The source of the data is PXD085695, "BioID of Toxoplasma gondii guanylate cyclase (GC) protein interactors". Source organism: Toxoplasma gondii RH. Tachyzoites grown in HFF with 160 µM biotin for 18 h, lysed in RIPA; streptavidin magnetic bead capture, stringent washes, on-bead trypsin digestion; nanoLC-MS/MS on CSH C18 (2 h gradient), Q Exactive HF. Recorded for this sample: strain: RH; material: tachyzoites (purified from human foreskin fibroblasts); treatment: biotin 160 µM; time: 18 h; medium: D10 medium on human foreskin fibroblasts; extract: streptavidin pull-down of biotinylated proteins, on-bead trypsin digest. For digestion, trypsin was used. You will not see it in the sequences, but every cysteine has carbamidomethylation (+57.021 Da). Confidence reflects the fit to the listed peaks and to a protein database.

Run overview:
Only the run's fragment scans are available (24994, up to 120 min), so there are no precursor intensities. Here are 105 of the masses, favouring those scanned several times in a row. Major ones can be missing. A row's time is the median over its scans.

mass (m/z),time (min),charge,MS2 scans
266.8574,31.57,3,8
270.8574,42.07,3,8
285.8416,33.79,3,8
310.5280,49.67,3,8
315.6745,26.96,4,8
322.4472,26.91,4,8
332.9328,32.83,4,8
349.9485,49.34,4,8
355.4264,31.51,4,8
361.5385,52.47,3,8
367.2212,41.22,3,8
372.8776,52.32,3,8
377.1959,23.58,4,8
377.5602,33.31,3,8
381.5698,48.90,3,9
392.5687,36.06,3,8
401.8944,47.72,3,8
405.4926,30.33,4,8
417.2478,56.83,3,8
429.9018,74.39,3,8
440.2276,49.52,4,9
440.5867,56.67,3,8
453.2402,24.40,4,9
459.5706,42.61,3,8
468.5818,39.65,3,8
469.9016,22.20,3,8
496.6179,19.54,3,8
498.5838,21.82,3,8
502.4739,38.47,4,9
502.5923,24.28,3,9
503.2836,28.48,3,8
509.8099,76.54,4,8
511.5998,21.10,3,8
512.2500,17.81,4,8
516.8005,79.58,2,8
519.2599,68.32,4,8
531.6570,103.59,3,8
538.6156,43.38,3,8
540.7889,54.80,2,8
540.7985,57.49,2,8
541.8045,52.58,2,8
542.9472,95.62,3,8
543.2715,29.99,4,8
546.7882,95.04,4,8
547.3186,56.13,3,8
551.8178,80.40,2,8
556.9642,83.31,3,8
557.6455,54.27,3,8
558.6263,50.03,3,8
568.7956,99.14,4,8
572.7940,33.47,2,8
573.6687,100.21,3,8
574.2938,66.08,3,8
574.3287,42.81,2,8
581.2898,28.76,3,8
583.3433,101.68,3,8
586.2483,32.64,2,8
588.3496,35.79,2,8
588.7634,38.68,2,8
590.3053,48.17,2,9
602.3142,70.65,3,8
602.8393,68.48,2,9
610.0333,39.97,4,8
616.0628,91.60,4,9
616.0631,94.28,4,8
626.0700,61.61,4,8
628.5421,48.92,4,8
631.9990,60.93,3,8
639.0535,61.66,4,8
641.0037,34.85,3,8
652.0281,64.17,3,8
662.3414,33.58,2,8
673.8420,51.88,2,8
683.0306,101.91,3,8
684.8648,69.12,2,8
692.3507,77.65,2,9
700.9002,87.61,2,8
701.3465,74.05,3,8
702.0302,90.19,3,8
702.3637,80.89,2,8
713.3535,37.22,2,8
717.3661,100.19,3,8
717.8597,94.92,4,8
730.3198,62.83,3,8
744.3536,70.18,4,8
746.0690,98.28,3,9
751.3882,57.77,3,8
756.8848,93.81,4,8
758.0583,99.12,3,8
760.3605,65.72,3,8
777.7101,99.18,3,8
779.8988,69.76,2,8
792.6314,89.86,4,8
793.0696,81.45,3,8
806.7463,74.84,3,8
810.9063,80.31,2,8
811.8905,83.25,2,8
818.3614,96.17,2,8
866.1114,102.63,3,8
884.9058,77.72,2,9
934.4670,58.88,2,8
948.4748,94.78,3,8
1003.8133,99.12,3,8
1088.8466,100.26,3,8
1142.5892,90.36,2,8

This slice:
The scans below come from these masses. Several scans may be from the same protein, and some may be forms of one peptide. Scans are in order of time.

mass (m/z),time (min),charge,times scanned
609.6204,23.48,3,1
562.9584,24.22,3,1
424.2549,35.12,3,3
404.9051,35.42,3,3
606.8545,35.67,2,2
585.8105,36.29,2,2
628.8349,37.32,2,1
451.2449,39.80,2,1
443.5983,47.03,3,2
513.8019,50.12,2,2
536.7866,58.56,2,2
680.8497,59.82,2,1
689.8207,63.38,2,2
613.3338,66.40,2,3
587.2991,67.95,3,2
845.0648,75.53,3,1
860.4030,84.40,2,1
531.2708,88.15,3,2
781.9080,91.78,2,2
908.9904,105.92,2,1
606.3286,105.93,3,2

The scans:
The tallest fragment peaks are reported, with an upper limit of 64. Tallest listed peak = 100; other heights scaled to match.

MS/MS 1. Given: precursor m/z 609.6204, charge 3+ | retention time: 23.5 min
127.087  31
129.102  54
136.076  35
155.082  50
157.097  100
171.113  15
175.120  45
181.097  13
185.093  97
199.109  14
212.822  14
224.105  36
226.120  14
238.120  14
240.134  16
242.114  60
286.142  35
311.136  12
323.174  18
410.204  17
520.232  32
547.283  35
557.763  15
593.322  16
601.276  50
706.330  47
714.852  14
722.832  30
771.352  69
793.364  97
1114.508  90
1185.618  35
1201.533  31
Peak labels: 127.087 [internal PG-28]; 155.082 [internal PG]; 157.097 [a(2)]; 171.113 [internal PT-28]; 175.120 [y(1)]; 181.097 [internal PT-18]; 185.093 [b(2)]; 199.109 [internal PT]; 224.105 [internal PGS-18]; 242.114 [internal PGS]; 286.142 [b(3)]; 520.232 [y(5)]; 557.763 [y(11)^2+]; 601.276 [y(12)^2+]; 706.330 [y(7)]; 722.832 [y(15)^2+]; 771.352 [y(16)^2+]; 793.364 [y(8)]; 1114.508 [y(11)]; 1201.533 [y(12)]
Sequence: SPTPGSVSPSHSSVCGAGR (near certain, 99%)
Protein: Putative nucleoporin FG repeat region protein (BN1205_098490, A0A125YJZ0)

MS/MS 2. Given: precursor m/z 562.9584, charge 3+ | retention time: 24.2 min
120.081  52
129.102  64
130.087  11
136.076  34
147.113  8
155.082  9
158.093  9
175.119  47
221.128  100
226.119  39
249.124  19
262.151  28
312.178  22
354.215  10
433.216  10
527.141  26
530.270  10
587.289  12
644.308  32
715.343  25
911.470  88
Peak labels: 120.081 [F immonium]; 155.082 [internal GP]; 158.093 [y(1)-17]; 175.119 [y(1)]; 221.128 [a(2)]; 226.119 [internal PQ]; 249.124 [b(2)]; 354.215 [internal PQK]; 433.216 [y(5)]; 530.270 [y(6)]; 587.289 [y(7)]; 644.308 [y(8)]; 715.343 [y(9)]; 911.470 [y(11)]
Sequence: TFSSPQKPVAGGPGGSGR (very likely, 90%)
Protein: TBC domain-containing protein (BN1205_045410, V4ZGX3)

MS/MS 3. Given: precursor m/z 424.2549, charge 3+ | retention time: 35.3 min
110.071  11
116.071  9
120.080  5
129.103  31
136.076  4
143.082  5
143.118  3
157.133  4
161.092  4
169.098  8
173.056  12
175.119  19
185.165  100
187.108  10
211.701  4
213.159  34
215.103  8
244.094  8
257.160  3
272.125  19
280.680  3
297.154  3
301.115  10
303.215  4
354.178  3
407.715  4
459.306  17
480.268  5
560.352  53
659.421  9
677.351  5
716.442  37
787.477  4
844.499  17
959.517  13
Peak labels: 173.056 [internal DG]; 175.119 [y(1)]; 185.165 [a(2)]; 187.108 [internal VD-28]; 213.159 [b(2)]; 215.103 [internal VD]; 244.094 [internal DGA]; 272.125 [internal VDG]; 280.680 [y(5)^2+]; 301.115 [internal DGAG]; 303.215 [y(2)]; 459.306 [y(4)]; 480.268 [y(10)^2+]; 560.352 [y(5)]; 659.421 [y(6)]; 716.442 [y(7)]; 787.477 [y(8)]; 844.499 [y(9)]; 959.517 [y(10)]
Sequence: VLVDGAGVTGVKR (near certain, 99%)
Protein: 60S ribosomal protein L14, putative (BN1205_085820, A0A0F7V4A2)

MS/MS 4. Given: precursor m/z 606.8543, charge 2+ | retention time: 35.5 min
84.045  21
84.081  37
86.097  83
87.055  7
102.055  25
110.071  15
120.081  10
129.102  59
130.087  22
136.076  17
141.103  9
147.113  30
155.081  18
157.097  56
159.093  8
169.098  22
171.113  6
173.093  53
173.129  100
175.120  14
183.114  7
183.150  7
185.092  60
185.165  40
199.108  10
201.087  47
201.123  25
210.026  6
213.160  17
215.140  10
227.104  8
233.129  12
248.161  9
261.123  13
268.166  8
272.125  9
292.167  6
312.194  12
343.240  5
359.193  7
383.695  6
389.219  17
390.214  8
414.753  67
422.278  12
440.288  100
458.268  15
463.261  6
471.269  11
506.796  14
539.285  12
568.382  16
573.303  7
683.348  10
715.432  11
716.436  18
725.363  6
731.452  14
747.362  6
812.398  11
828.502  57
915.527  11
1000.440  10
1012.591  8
Peak labels: 84.081 [K-17 immonium]; 86.097 [L/I immonium]; 129.102 [y(1)-18]; 130.087 [y(1)-17]; 136.076 [Y immonium]; 147.113 [y(1)]; 157.097 [internal PS-28]; 173.129 [a(2)]; 183.114 [b(2)-18]; 185.092 [internal PS]; 201.123 [b(2)]; 233.129 [internal PY-28]; 261.123 [internal PY]; 292.167 [internal YK]; 343.240 [y(3)]; 389.219 [internal PYK]; 414.753 [y(7)^2+]; 422.278 [y(4)-18]; 440.288 [y(4)]; 458.268 [y(8)^2+]; 506.796 [y(9)^2+]; 568.382 [y(5)]; 573.303 [internal PSPYK]; 731.452 [y(6)]; 828.502 [y(7)]; 915.527 [y(8)]; 1012.591 [y(9)]
Sequence: SLPSPYKPPVK (near certain, 99%)
Protein: AGC kinase (BN1205_066990, B9PMK9)
Looks chimeric with: AEAESWYQTK (2+), giving 201.087 [b(2)]; 248.161 [y(2)]; 272.125 [b(3)]; 539.285 [y(4)]; 725.363 [y(5)]; 812.398 [y(6)]

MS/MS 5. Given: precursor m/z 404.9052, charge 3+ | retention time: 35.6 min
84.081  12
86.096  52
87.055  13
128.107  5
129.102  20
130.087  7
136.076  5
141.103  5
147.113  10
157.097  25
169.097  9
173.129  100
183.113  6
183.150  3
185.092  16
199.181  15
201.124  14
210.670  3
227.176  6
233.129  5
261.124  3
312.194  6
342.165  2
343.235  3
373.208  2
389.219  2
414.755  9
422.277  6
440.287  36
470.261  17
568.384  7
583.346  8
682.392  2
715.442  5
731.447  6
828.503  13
The same neutral mass as scan 4, at another charge and at about the same time. Recurring here: scan 4's b(2), y(1), y(3), y(4), y(5), y(6), y(7) and y(7)^2+.
Peak labels: 84.081 [K-17 immonium]; 86.096 [L/I immonium]; 129.102 [y(1)-18]; 130.087 [y(1)-17]; 136.076 [Y immonium]; 147.113 [y(1)]; 157.097 [internal PS-28]; 173.129 [a(2)]; 183.113 [b(2)-18]; 185.092 [internal PS]; 201.124 [b(2)]; 233.129 [internal PY-28]; 261.124 [internal PY]; 343.235 [y(3)]; 389.219 [internal PYK]; 414.755 [y(7)^2+]; 422.277 [y(4)-18]; 440.287 [y(4)]; 568.384 [y(5)]; 682.392 [internal PYKPPV]; 731.447 [y(6)]; 828.503 [y(7)]
Sequence: SLPSPYKPPVK (near certain, 99%)
Protein: AGC kinase (BN1205_066990, B9PMK9)

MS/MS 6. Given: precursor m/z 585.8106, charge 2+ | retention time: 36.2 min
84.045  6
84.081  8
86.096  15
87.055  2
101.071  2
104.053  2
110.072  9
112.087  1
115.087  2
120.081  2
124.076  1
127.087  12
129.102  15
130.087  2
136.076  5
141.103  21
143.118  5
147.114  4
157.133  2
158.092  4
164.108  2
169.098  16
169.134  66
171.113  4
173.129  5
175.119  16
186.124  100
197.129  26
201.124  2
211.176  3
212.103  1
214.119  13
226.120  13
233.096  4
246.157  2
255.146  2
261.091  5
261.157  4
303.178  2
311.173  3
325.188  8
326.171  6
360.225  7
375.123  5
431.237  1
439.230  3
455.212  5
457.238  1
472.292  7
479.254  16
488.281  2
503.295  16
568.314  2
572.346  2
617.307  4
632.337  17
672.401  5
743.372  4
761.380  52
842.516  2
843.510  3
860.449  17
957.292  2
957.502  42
Peak labels: 84.045 [E-18 immonium]; 86.096 [L/I immonium]; 87.055 [a(1)]; 101.071 [Q immonium]; 112.087 [R-17 immonium]; 158.092 [y(1)-17]; 169.134 [internal VP-28]; 173.129 [internal SL-28]; 175.119 [y(1)]; 186.124 [a(2)]; 197.129 [internal VP]; 201.124 [internal SL]; 214.119 [b(2)]; 303.178 [y(2)]; 311.173 [b(3)]; 326.171 [internal PVE]; 455.212 [internal PVEE]; 479.254 [y(8)^2+]; 503.295 [y(4)]; 632.337 [y(5)]; 743.372 [y(6)-18]; 761.380 [y(6)]; 860.449 [y(7)]; 957.502 [y(8)]
Sequence: NVPVEESLQR (near certain, 99%)
Protein: glutamate--tRNA ligase (TGVEG_263870, V4YUG0)

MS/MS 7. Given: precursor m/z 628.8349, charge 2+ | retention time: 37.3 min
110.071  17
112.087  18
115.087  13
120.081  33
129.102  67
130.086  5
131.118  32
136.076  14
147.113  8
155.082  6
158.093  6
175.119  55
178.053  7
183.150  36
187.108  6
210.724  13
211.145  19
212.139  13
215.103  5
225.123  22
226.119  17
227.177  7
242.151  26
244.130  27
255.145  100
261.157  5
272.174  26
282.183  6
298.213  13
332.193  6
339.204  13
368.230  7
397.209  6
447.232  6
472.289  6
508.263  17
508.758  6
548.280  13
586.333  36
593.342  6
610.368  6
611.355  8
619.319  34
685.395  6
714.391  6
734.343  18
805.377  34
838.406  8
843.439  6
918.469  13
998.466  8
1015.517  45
Peak labels: 112.087 [R-17 immonium]; 158.093 [y(1)-17]; 175.119 [y(1)]; 225.123 [b(2)-17]; 242.151 [b(2)]; 282.183 [internal PLA]; 339.204 [b(3)]; 397.209 [internal PLAD]; 447.232 [y(5)]; 508.263 [y(11)^2+]; 548.280 [y(6)]; 619.319 [y(7)]; 734.343 [y(8)]; 805.377 [y(9)]; 918.469 [y(10)]; 1015.517 [y(11)]
Sequence: IQPLADATGSAGR (near certain, 99%)
Protein: Putative nucleoporin FG repeat region protein (BN1205_098490, A0A125YJZ0)

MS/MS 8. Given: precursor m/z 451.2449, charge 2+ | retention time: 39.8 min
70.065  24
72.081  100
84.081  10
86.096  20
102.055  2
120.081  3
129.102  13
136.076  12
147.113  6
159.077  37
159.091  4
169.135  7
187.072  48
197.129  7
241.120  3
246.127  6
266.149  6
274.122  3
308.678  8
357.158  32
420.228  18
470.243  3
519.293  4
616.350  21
Peak labels: 70.065 [P immonium]; 72.081 [V immonium]; 84.081 [K-17 immonium]; 86.096 [L/I immonium]; 129.102 [y(1)-18]; 147.113 [y(1)]; 159.077 [a(2)]; 169.135 [internal VP-28]; 187.072 [b(2)]; 197.129 [internal VP]; 246.127 [internal CI-28]; 274.122 [internal CI]; 308.678 [y(5)^2+]; 357.158 [internal PVC]; 420.228 [y(3)]; 470.243 [internal PVCI]; 519.293 [y(4)]; 616.350 [y(5)]
Sequence: DAVPVCIK (near certain, 99%)
Protein: glutamate--tRNA ligase (TGVEG_263870, V4YUG0)

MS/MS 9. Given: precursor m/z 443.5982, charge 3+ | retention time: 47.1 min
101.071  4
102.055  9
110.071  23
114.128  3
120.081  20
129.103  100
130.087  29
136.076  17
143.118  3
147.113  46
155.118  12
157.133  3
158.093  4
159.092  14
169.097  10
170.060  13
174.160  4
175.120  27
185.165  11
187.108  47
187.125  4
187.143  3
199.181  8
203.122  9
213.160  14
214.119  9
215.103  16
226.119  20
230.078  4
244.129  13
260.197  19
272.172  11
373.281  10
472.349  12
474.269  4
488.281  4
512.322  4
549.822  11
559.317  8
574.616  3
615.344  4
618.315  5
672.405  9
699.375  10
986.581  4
Peak labels: 101.071 [Q immonium]; 129.103 [y(1)-18]; 130.087 [y(1)-17]; 147.113 [y(1)]; 187.108 [a(2)]; 187.143 [y(3)^2+]; 215.103 [b(2)]; 260.197 [y(2)]; 373.281 [y(3)]; 472.349 [y(4)]; 986.581 [y(9)]
Sequence: VDKTGDQLVLIK (near certain, 99%)
Protein: glutamate--tRNA ligase (TGVEG_263870, V4YUG0)

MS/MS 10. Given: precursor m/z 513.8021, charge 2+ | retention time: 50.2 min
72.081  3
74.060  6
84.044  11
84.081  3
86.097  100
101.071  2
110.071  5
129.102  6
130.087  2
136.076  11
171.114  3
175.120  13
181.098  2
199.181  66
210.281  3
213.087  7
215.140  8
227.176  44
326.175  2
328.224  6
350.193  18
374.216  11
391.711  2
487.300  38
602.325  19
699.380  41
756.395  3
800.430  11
Peak labels: 74.060 [T immonium]; 84.044 [Q-17 immonium]; 86.097 [L/I immonium]; 101.071 [Q immonium]; 175.120 [y(1)]; 199.181 [a(2)]; 213.087 [internal PD]; 215.140 [internal LT]; 227.176 [b(2)]; 326.175 [internal PDL]; 328.224 [b(3)]; 350.193 [y(6)^2+]; 374.216 [y(3)]; 391.711 [y(7)-18^2+]; 487.300 [y(4)]; 602.325 [y(5)]; 699.380 [y(6)]; 800.430 [y(7)]
Sequence: LLTPDLAQR (near certain, 99%)
Protein: AGC kinase (BN1205_066990, B9PMK9)

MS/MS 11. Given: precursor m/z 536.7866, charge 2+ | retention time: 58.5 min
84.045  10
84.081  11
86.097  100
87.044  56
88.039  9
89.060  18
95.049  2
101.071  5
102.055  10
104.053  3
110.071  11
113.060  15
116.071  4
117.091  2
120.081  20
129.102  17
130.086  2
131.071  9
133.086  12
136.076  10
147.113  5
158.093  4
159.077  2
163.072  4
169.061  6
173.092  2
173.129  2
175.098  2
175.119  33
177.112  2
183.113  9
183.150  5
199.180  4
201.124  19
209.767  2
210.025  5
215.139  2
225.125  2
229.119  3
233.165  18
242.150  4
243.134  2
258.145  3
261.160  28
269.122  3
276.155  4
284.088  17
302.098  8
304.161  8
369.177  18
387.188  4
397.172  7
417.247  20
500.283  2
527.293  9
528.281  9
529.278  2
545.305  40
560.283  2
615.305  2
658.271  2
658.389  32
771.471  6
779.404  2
Peak labels: 84.045 [E-18 immonium]; 86.097 [L/I immonium]; 88.039 [D immonium]; 101.071 [Q immonium]; 102.055 [a(1)]; 158.093 [y(1)-17]; 159.077 [a(2)]; 169.061 [b(2)-18]; 175.119 [y(1)]; 201.124 [internal DL-28]; 215.139 [internal LE-28]; 225.125 [internal LE-18]; 229.119 [internal DL]; 242.150 [internal LQ]; 243.134 [internal LE]; 284.088 [b(3)-18]; 302.098 [b(3)]; 304.161 [y(2)]; 397.172 [b(4)-18]; 417.247 [y(3)]; 527.293 [y(4)-18]; 545.305 [y(4)]; 658.389 [y(5)]; 771.471 [y(6)]
Sequence: EGDLLQLER (near certain, 99%)
Protein: glutamate--tRNA ligase (TGVEG_263870, V4YUG0)

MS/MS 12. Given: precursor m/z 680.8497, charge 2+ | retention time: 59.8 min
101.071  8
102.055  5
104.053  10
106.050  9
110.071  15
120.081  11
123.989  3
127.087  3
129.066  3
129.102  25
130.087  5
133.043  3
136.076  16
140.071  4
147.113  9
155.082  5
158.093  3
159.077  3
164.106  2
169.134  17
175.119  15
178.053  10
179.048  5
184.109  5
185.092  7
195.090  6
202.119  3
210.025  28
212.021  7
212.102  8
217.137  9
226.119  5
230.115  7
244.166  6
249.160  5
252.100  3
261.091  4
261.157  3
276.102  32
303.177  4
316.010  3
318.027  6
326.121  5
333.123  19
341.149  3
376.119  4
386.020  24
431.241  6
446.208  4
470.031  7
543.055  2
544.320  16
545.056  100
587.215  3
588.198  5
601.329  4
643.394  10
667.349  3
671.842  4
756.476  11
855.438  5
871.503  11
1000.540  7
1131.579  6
Peak labels: 101.071 [a(1)]; 102.055 [E immonium]; 104.053 [M immonium]; 158.093 [y(1)-17]; 175.119 [y(1)]; 202.119 [a(2)]; 212.102 [b(2)-18]; 230.115 [b(2)]; 303.177 [y(2)]; 376.119 [internal MED]; 431.241 [y(3)]; 544.320 [y(4)]; 587.215 [b(5)-18]; 588.198 [b(5)-17]; 643.394 [y(5)]; 671.842 [p-18^2+]; 756.476 [y(6)]; 871.503 [y(7)]; 1000.540 [y(8)]; 1131.579 [y(9)]
Sequence: QTMEDLVIQQR (near certain, 99%)
Protein: WD domain, G-beta repeat-containing protein (BN1205_013630, A0A125YFJ3)

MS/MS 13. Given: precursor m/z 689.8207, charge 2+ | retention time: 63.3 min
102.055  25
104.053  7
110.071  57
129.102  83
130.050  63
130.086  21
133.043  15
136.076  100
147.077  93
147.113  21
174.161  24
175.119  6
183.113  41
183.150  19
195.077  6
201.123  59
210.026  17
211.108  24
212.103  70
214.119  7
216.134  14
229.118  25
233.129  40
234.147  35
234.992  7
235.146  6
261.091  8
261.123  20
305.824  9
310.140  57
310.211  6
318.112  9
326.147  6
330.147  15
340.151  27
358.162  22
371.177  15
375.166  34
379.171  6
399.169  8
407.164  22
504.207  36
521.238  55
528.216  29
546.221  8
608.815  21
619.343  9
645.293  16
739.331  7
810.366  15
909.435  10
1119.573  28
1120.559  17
Peak labels: 102.055 [a(1)]; 104.053 [M immonium]; 130.050 [y(1)-17]; 136.076 [Y immonium]; 147.077 [y(1)]; 201.123 [a(2)]; 211.108 [b(2)-18]; 212.103 [internal NP]; 214.119 [internal VN]; 229.118 [b(2)]; 261.091 [internal EM]; 310.140 [y(2)]; 318.112 [internal EMG]; 326.147 [internal NPN]; 340.151 [b(3)-18]; 358.162 [b(3)]; 375.166 [internal PNY]; 504.207 [y(4)-17]; 521.238 [y(4)]; 528.216 [b(5)-18]; 546.221 [b(5)]; 645.293 [b(6)]
Sequence: EVEMGVVNPNYQ (near certain, 99%)
Protein: Multi-pass transmembrane protein (BN1205_070580, B9PQM0)

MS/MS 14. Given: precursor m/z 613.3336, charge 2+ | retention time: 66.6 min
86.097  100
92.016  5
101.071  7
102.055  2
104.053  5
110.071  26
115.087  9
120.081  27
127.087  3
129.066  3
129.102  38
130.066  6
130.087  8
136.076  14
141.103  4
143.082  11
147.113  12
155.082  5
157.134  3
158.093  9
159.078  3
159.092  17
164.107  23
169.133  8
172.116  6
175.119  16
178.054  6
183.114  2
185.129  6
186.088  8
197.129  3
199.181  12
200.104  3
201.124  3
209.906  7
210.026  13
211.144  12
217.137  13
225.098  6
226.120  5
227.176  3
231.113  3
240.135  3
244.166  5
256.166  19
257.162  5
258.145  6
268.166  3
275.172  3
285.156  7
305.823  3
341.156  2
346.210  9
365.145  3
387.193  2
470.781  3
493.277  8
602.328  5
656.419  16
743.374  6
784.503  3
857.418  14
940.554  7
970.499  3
Peak labels: 86.097 [L/I immonium]; 101.071 [Q immonium]; 115.087 [a(2)]; 120.081 [F immonium]; 129.102 [y(1)-18]; 130.087 [y(1)-17]; 136.076 [Y immonium]; 143.082 [b(2)]; 147.113 [y(1)]; 157.134 [internal AL-28]; 185.129 [internal AL]; 199.181 [internal LL-28]; 200.104 [internal AQ]; 227.176 [internal LL]; 256.166 [b(3)]; 257.162 [y(2)-18]; 258.145 [y(2)-17]; 275.172 [y(2)]; 346.210 [y(3)]; 365.145 [internal NSY]; 493.277 [y(4)]; 743.374 [y(6)]; 857.418 [y(7)]; 970.499 [y(8)]
Sequence: AALLNSYFAQK (near certain, 99%)
Protein: glutamate--tRNA ligase (TGVEG_263870, V4YUG0)

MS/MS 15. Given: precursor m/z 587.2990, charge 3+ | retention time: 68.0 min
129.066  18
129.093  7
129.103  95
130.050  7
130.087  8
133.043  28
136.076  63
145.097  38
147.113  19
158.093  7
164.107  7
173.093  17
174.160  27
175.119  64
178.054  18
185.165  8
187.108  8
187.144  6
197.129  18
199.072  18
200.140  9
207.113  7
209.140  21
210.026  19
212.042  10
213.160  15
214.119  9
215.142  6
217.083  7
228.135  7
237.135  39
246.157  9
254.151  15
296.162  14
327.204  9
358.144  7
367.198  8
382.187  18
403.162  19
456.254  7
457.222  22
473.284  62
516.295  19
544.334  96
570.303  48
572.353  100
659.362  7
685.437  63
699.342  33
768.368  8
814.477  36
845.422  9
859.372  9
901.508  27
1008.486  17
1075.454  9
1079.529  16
Peak labels: 133.043 [C(cam) immonium]; 136.076 [Y immonium]; 158.093 [y(1)-17]; 175.119 [y(1)]; 185.165 [internal IV-28]; 199.072 [internal SE-18]; 200.140 [internal NI-28]; 209.140 [a(2)]; 213.160 [internal IV]; 214.119 [internal VN]; 217.083 [internal SE]; 228.135 [internal NI]; 237.135 [b(2)]; 246.157 [y(2)]; 327.204 [internal IVN]; 382.187 [b(3)-18]; 456.254 [y(4)-17]; 457.222 [b(4)]; 473.284 [y(4)]; 570.303 [b(5)]; 572.353 [y(5)]; 685.437 [y(6)]; 699.342 [b(6)]; 814.477 [y(7)]; 859.372 [b(7)]; 901.508 [y(8)]; 1075.454 [b(9)]
Sequence: HVYGIECSEIVNIAR (near certain, 99%)
Protein: Histone arginine methyltransferase PRMT1 (TGRH88_058120, Q2VTP7)

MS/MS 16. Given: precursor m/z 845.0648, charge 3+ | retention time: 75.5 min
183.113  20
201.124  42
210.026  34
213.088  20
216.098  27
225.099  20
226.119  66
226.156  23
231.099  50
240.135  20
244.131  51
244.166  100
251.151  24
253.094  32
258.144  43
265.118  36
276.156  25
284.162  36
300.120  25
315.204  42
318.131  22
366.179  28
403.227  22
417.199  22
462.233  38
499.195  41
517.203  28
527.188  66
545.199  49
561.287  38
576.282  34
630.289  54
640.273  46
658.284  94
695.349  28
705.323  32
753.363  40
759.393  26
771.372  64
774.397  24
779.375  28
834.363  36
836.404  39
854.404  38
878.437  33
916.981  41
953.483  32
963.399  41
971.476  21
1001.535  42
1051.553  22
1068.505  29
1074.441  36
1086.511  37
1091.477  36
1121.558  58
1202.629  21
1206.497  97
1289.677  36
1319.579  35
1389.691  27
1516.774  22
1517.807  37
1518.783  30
Peak labels: 183.113 [internal TV-18]; 201.124 [internal TV]; 225.099 [internal DH-28]; 244.131 [internal DK]; 251.151 [internal HL]; 253.094 [internal DH]; 258.144 [y(2)-18]; 265.118 [a(2)]; 276.156 [y(2)]; 366.179 [internal DHL]; 462.233 [y(3)]; 517.203 [a(4)]; 527.188 [b(4)-18]; 545.199 [b(4)]; 576.282 [y(4)]; 630.289 [a(5)]; 640.273 [b(5)-18]; 658.284 [b(5)]; 705.323 [y(5)]; 753.363 [b(6)-18]; 771.372 [b(6)]; 834.363 [y(6)]; 854.404 [b(7)-18]; 953.483 [b(8)-18]; 963.399 [y(7)]; 971.476 [b(8)]; 1068.505 [b(9)-18]; 1074.441 [y(8)-17]; 1086.511 [b(9)]; 1091.477 [y(8)]; 1206.497 [y(9)]; 1319.579 [y(10)]
Sequence: EYDHLITVDKIDQEEENWEK (near certain, 99%)
Protein: glutamate--tRNA ligase (TGVEG_263870, V4YUG0)

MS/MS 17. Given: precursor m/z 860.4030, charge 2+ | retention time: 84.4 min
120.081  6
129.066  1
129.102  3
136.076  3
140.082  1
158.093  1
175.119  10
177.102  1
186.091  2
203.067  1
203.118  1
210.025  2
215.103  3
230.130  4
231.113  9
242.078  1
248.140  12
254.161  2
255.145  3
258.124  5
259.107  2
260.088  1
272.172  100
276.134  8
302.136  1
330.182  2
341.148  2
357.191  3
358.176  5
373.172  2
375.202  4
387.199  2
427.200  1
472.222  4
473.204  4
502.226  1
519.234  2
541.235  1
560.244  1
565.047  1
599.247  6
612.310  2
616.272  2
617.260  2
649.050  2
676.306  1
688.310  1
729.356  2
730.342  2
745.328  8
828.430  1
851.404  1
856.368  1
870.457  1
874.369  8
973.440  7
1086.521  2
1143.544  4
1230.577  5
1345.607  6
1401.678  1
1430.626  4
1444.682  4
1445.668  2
Peak labels: 120.081 [F immonium]; 158.093 [y(1)-17]; 175.119 [y(1)]; 203.067 [internal DS]; 215.103 [internal VD]; 242.078 [internal DSG-18]; 248.140 [a(2)]; 254.161 [y(2)-18]; 255.145 [y(2)-17]; 258.124 [b(2)-18]; 259.107 [b(2)-17]; 260.088 [internal DSG]; 272.172 [y(2)]; 276.134 [b(2)]; 302.136 [internal VDS]; 357.191 [b(3)-18]; 358.176 [b(3)-17]; 373.172 [internal DSGL]; 375.202 [b(3)]; 387.199 [y(3)]; 472.222 [b(4)-18]; 473.204 [b(4)-17]; 502.226 [y(4)]; 616.272 [b(6)-18]; 617.260 [b(6)-17]; 688.310 [y(5)]; 729.356 [b(7)-18]; 730.342 [b(7)-17]; 745.328 [y(6)]; 828.430 [b(8)-18]; 851.404 [p-18^2+]; 874.369 [y(7)]; 973.440 [y(8)]; 1086.521 [y(9)]; 1143.544 [y(10)]; 1230.577 [y(11)]; 1345.607 [y(12)]; 1430.626 [b(13)-18]; 1444.682 [y(13)]
Sequence: QFVDSGLVEGWDDPR (near certain, 99%)
Protein: glutamate--tRNA ligase (TGVEG_263870, V4YUG0)

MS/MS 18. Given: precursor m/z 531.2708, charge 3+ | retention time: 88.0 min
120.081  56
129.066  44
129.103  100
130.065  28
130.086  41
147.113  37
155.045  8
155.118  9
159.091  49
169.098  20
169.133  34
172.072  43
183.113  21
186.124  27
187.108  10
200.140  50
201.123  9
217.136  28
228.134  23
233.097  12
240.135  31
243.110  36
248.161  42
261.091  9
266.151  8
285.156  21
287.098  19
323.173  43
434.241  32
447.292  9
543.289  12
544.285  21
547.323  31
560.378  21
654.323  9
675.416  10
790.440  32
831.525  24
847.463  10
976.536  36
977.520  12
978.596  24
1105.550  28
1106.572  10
Peak labels: 129.066 [b(2)]; 129.103 [y(1)-18]; 130.086 [y(1)-17]; 147.113 [y(1)]; 159.091 [W immonium]; 243.110 [b(3)]; 248.161 [y(2)]; 285.156 [internal GNL]; 434.241 [y(3)]; 544.285 [y(8)-18^2+]; 547.323 [y(4)]; 675.416 [y(5)]; 790.440 [y(6)]; 976.536 [y(7)]
Sequence: AGNLMEWDKLWTK (near certain, 99%)
Protein: glutamate--tRNA ligase (TGVEG_263870, V4YUG0)

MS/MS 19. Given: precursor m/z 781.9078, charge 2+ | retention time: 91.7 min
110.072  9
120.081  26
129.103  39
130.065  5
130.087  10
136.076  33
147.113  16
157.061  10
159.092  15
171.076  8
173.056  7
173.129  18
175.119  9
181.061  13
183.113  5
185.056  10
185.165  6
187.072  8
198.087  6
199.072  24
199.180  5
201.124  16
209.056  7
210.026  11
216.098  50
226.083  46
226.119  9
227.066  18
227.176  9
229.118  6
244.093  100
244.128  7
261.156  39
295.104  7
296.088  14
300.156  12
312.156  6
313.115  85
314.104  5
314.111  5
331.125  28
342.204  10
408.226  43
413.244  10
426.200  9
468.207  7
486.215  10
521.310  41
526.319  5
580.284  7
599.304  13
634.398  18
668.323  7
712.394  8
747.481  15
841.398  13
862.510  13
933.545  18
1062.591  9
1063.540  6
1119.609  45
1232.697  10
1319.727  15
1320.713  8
Peak labels: 120.081 [F immonium]; 129.103 [y(1)-18]; 130.087 [y(1)-17]; 147.113 [y(1)]; 173.129 [internal SL-28]; 183.113 [internal SL-18]; 187.072 [internal GE]; 199.180 [internal LL-28]; 201.124 [internal SL]; 216.098 [a(2)]; 226.083 [b(2)-18]; 227.066 [b(2)-17]; 227.176 [internal LL]; 229.118 [internal DL]; 244.093 [b(2)]; 244.128 [y(2)-17]; 261.156 [y(2)]; 300.156 [internal LGE]; 313.115 [b(3)-18]; 314.104 [b(3)-17]; 331.125 [b(3)]; 342.204 [internal DLL]; 408.226 [y(3)]; 413.244 [internal ADLL]; 426.200 [b(4)-18]; 521.310 [y(4)]; 634.398 [y(5)]; 747.481 [y(6)]; 862.510 [y(7)]; 933.545 [y(8)]; 1062.591 [y(9)]; 1119.609 [y(10)]; 1232.697 [y(11)]; 1319.727 [y(12)]
Sequence: NESLGEADLLLFNK (near certain, 99%)
Protein: glutamate--tRNA ligase (TGVEG_263870, V4YUG0)

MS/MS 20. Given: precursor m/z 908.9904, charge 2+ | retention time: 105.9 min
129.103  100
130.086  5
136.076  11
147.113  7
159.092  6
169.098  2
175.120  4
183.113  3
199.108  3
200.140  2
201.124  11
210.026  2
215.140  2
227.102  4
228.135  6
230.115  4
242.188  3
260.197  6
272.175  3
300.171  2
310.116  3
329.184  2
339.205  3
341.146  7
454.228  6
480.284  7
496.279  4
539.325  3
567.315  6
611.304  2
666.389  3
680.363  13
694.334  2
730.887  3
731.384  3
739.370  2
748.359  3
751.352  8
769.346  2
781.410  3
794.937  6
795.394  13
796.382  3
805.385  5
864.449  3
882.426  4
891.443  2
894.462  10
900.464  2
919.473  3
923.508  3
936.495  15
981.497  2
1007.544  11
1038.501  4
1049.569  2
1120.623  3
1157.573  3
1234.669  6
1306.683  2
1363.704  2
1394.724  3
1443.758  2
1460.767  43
Peak labels: 129.103 [y(1)-18]; 130.086 [y(1)-17]; 136.076 [Y immonium]; 147.113 [y(1)]; 201.124 [a(2)]; 242.188 [y(2)-18]; 260.197 [y(2)]; 339.205 [b(3)-18]; 341.146 [internal PEN]; 454.228 [internal PENL]; 480.284 [y(4)]; 567.315 [internal PENLL]; 680.363 [y(6)]; 730.887 [y(13)^2+]; 731.384 [y(13)^2+ 13C]; 794.937 [y(14)^2+]; 795.394 [y(7)]; 894.462 [y(8)]; 1007.544 [y(9)]; 1120.623 [y(10)]; 1234.669 [y(11)]; 1363.704 [y(12)]; 1394.724 [b(13)]; 1443.758 [y(13)-17]; 1460.767 [y(13)]
Sequence: DLKPENLLVDAEGYLK (near certain, 99%)
Protein: AGC kinase (BN1205_066990, B9PMK9)

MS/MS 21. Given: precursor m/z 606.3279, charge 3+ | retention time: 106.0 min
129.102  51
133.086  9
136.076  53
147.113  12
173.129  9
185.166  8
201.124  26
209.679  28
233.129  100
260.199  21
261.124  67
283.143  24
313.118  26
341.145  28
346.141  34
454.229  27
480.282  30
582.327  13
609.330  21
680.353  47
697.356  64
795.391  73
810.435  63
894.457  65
Same neutral mass as scan 20, in a different charge state and at about the same time. Recurring here: scan 20's y(1), y(2), y(4), y(6), y(7) and y(8).
Peak labels: 129.102 [y(1)-18]; 136.076 [Y immonium]; 147.113 [y(1)]; 201.124 [a(2)]; 260.199 [y(2)]; 341.145 [internal PEN]; 454.229 [internal PENL]; 480.282 [y(4)]; 609.330 [y(5)]; 680.353 [y(6)]; 697.356 [b(6)]; 795.391 [y(7)]; 810.435 [b(7)]; 894.457 [y(8)]
Sequence: DLKPENLLVDAEGYLK (near certain, 99%)
Protein: AGC kinase (BN1205_066990, B9PMK9)

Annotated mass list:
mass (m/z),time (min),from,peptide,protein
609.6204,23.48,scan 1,SPTPGSVSPSHSSVCGAGR,Putative nucleoporin FG repeat region protein (A0A125YJZ0)
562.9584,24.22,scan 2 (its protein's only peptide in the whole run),TFSSPQKPVAGGPGGSGR,TBC domain-containing protein (V4ZGX3) (rests on one peptide)
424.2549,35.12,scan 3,VLVDGAGVTGVKR,"60S ribosomal protein L14, putative (A0A0F7V4A2)"
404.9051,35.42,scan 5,SLPSPYKPPVK,AGC kinase (B9PMK9)
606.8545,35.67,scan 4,SLPSPYKPPVK,AGC kinase (B9PMK9)
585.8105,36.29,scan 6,NVPVEESLQR,glutamate--tRNA ligase (V4YUG0)
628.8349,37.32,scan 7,IQPLADATGSAGR,Putative nucleoporin FG repeat region protein (A0A125YJZ0)
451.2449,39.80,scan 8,DAVPVCIK,glutamate--tRNA ligase (V4YUG0)
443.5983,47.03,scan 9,VDKTGDQLVLIK,glutamate--tRNA ligase (V4YUG0)
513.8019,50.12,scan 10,LLTPDLAQR,AGC kinase (B9PMK9)
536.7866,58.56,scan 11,EGDLLQLER,glutamate--tRNA ligase (V4YUG0)
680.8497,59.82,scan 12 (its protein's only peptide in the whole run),QTMEDLVIQQR,"WD domain, G-beta repeat-containing protein (A0A125YFJ3) (rests on one peptide)"
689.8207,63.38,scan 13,EVEMGVVNPNYQ,Multi-pass transmembrane protein (B9PQM0)
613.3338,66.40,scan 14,AALLNSYFAQK,glutamate--tRNA ligase (V4YUG0)
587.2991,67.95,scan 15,HVYGIECSEIVNIAR,Histone arginine methyltransferase PRMT1 (Q2VTP7)
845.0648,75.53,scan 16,EYDHLITVDKIDQEEENWEK,glutamate--tRNA ligase (V4YUG0)
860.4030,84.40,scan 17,QFVDSGLVEGWDDPR,glutamate--tRNA ligase (V4YUG0)
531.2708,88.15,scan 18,AGNLMEWDKLWTK,glutamate--tRNA ligase (V4YUG0)
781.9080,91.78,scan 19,NESLGEADLLLFNK,glutamate--tRNA ligase (V4YUG0)
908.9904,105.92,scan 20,DLKPENLLVDAEGYLK,AGC kinase (B9PMK9)
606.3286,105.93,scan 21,DLKPENLLVDAEGYLK,AGC kinase (B9PMK9)

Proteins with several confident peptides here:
- Scans 1 and 7: 2 peptides of Putative nucleoporin FG repeat region protein (BN1205_098490, A0A125YJZ0). These scans cover residues 3963-3975 and 5325-5343 of its 5638 residues.
- Scans 4, 5, 10, 20 and 21: 3 peptides of AGC kinase (BN1205_066990, B9PMK9). These scans cover residues 159-174, 265-273 and 302-312 of its 343 residues.
- Scans 6, 8, 9, 11, 14, 16, 17, 18 and 19: 9 peptides of glutamate--tRNA ligase (TGVEG_263870, V4YUG0). These scans cover residues 316-326, 412-421, 540-554, 583-595, 613-620, 637-650, 731-750, 773-781 and 787-798 of its 828 residues.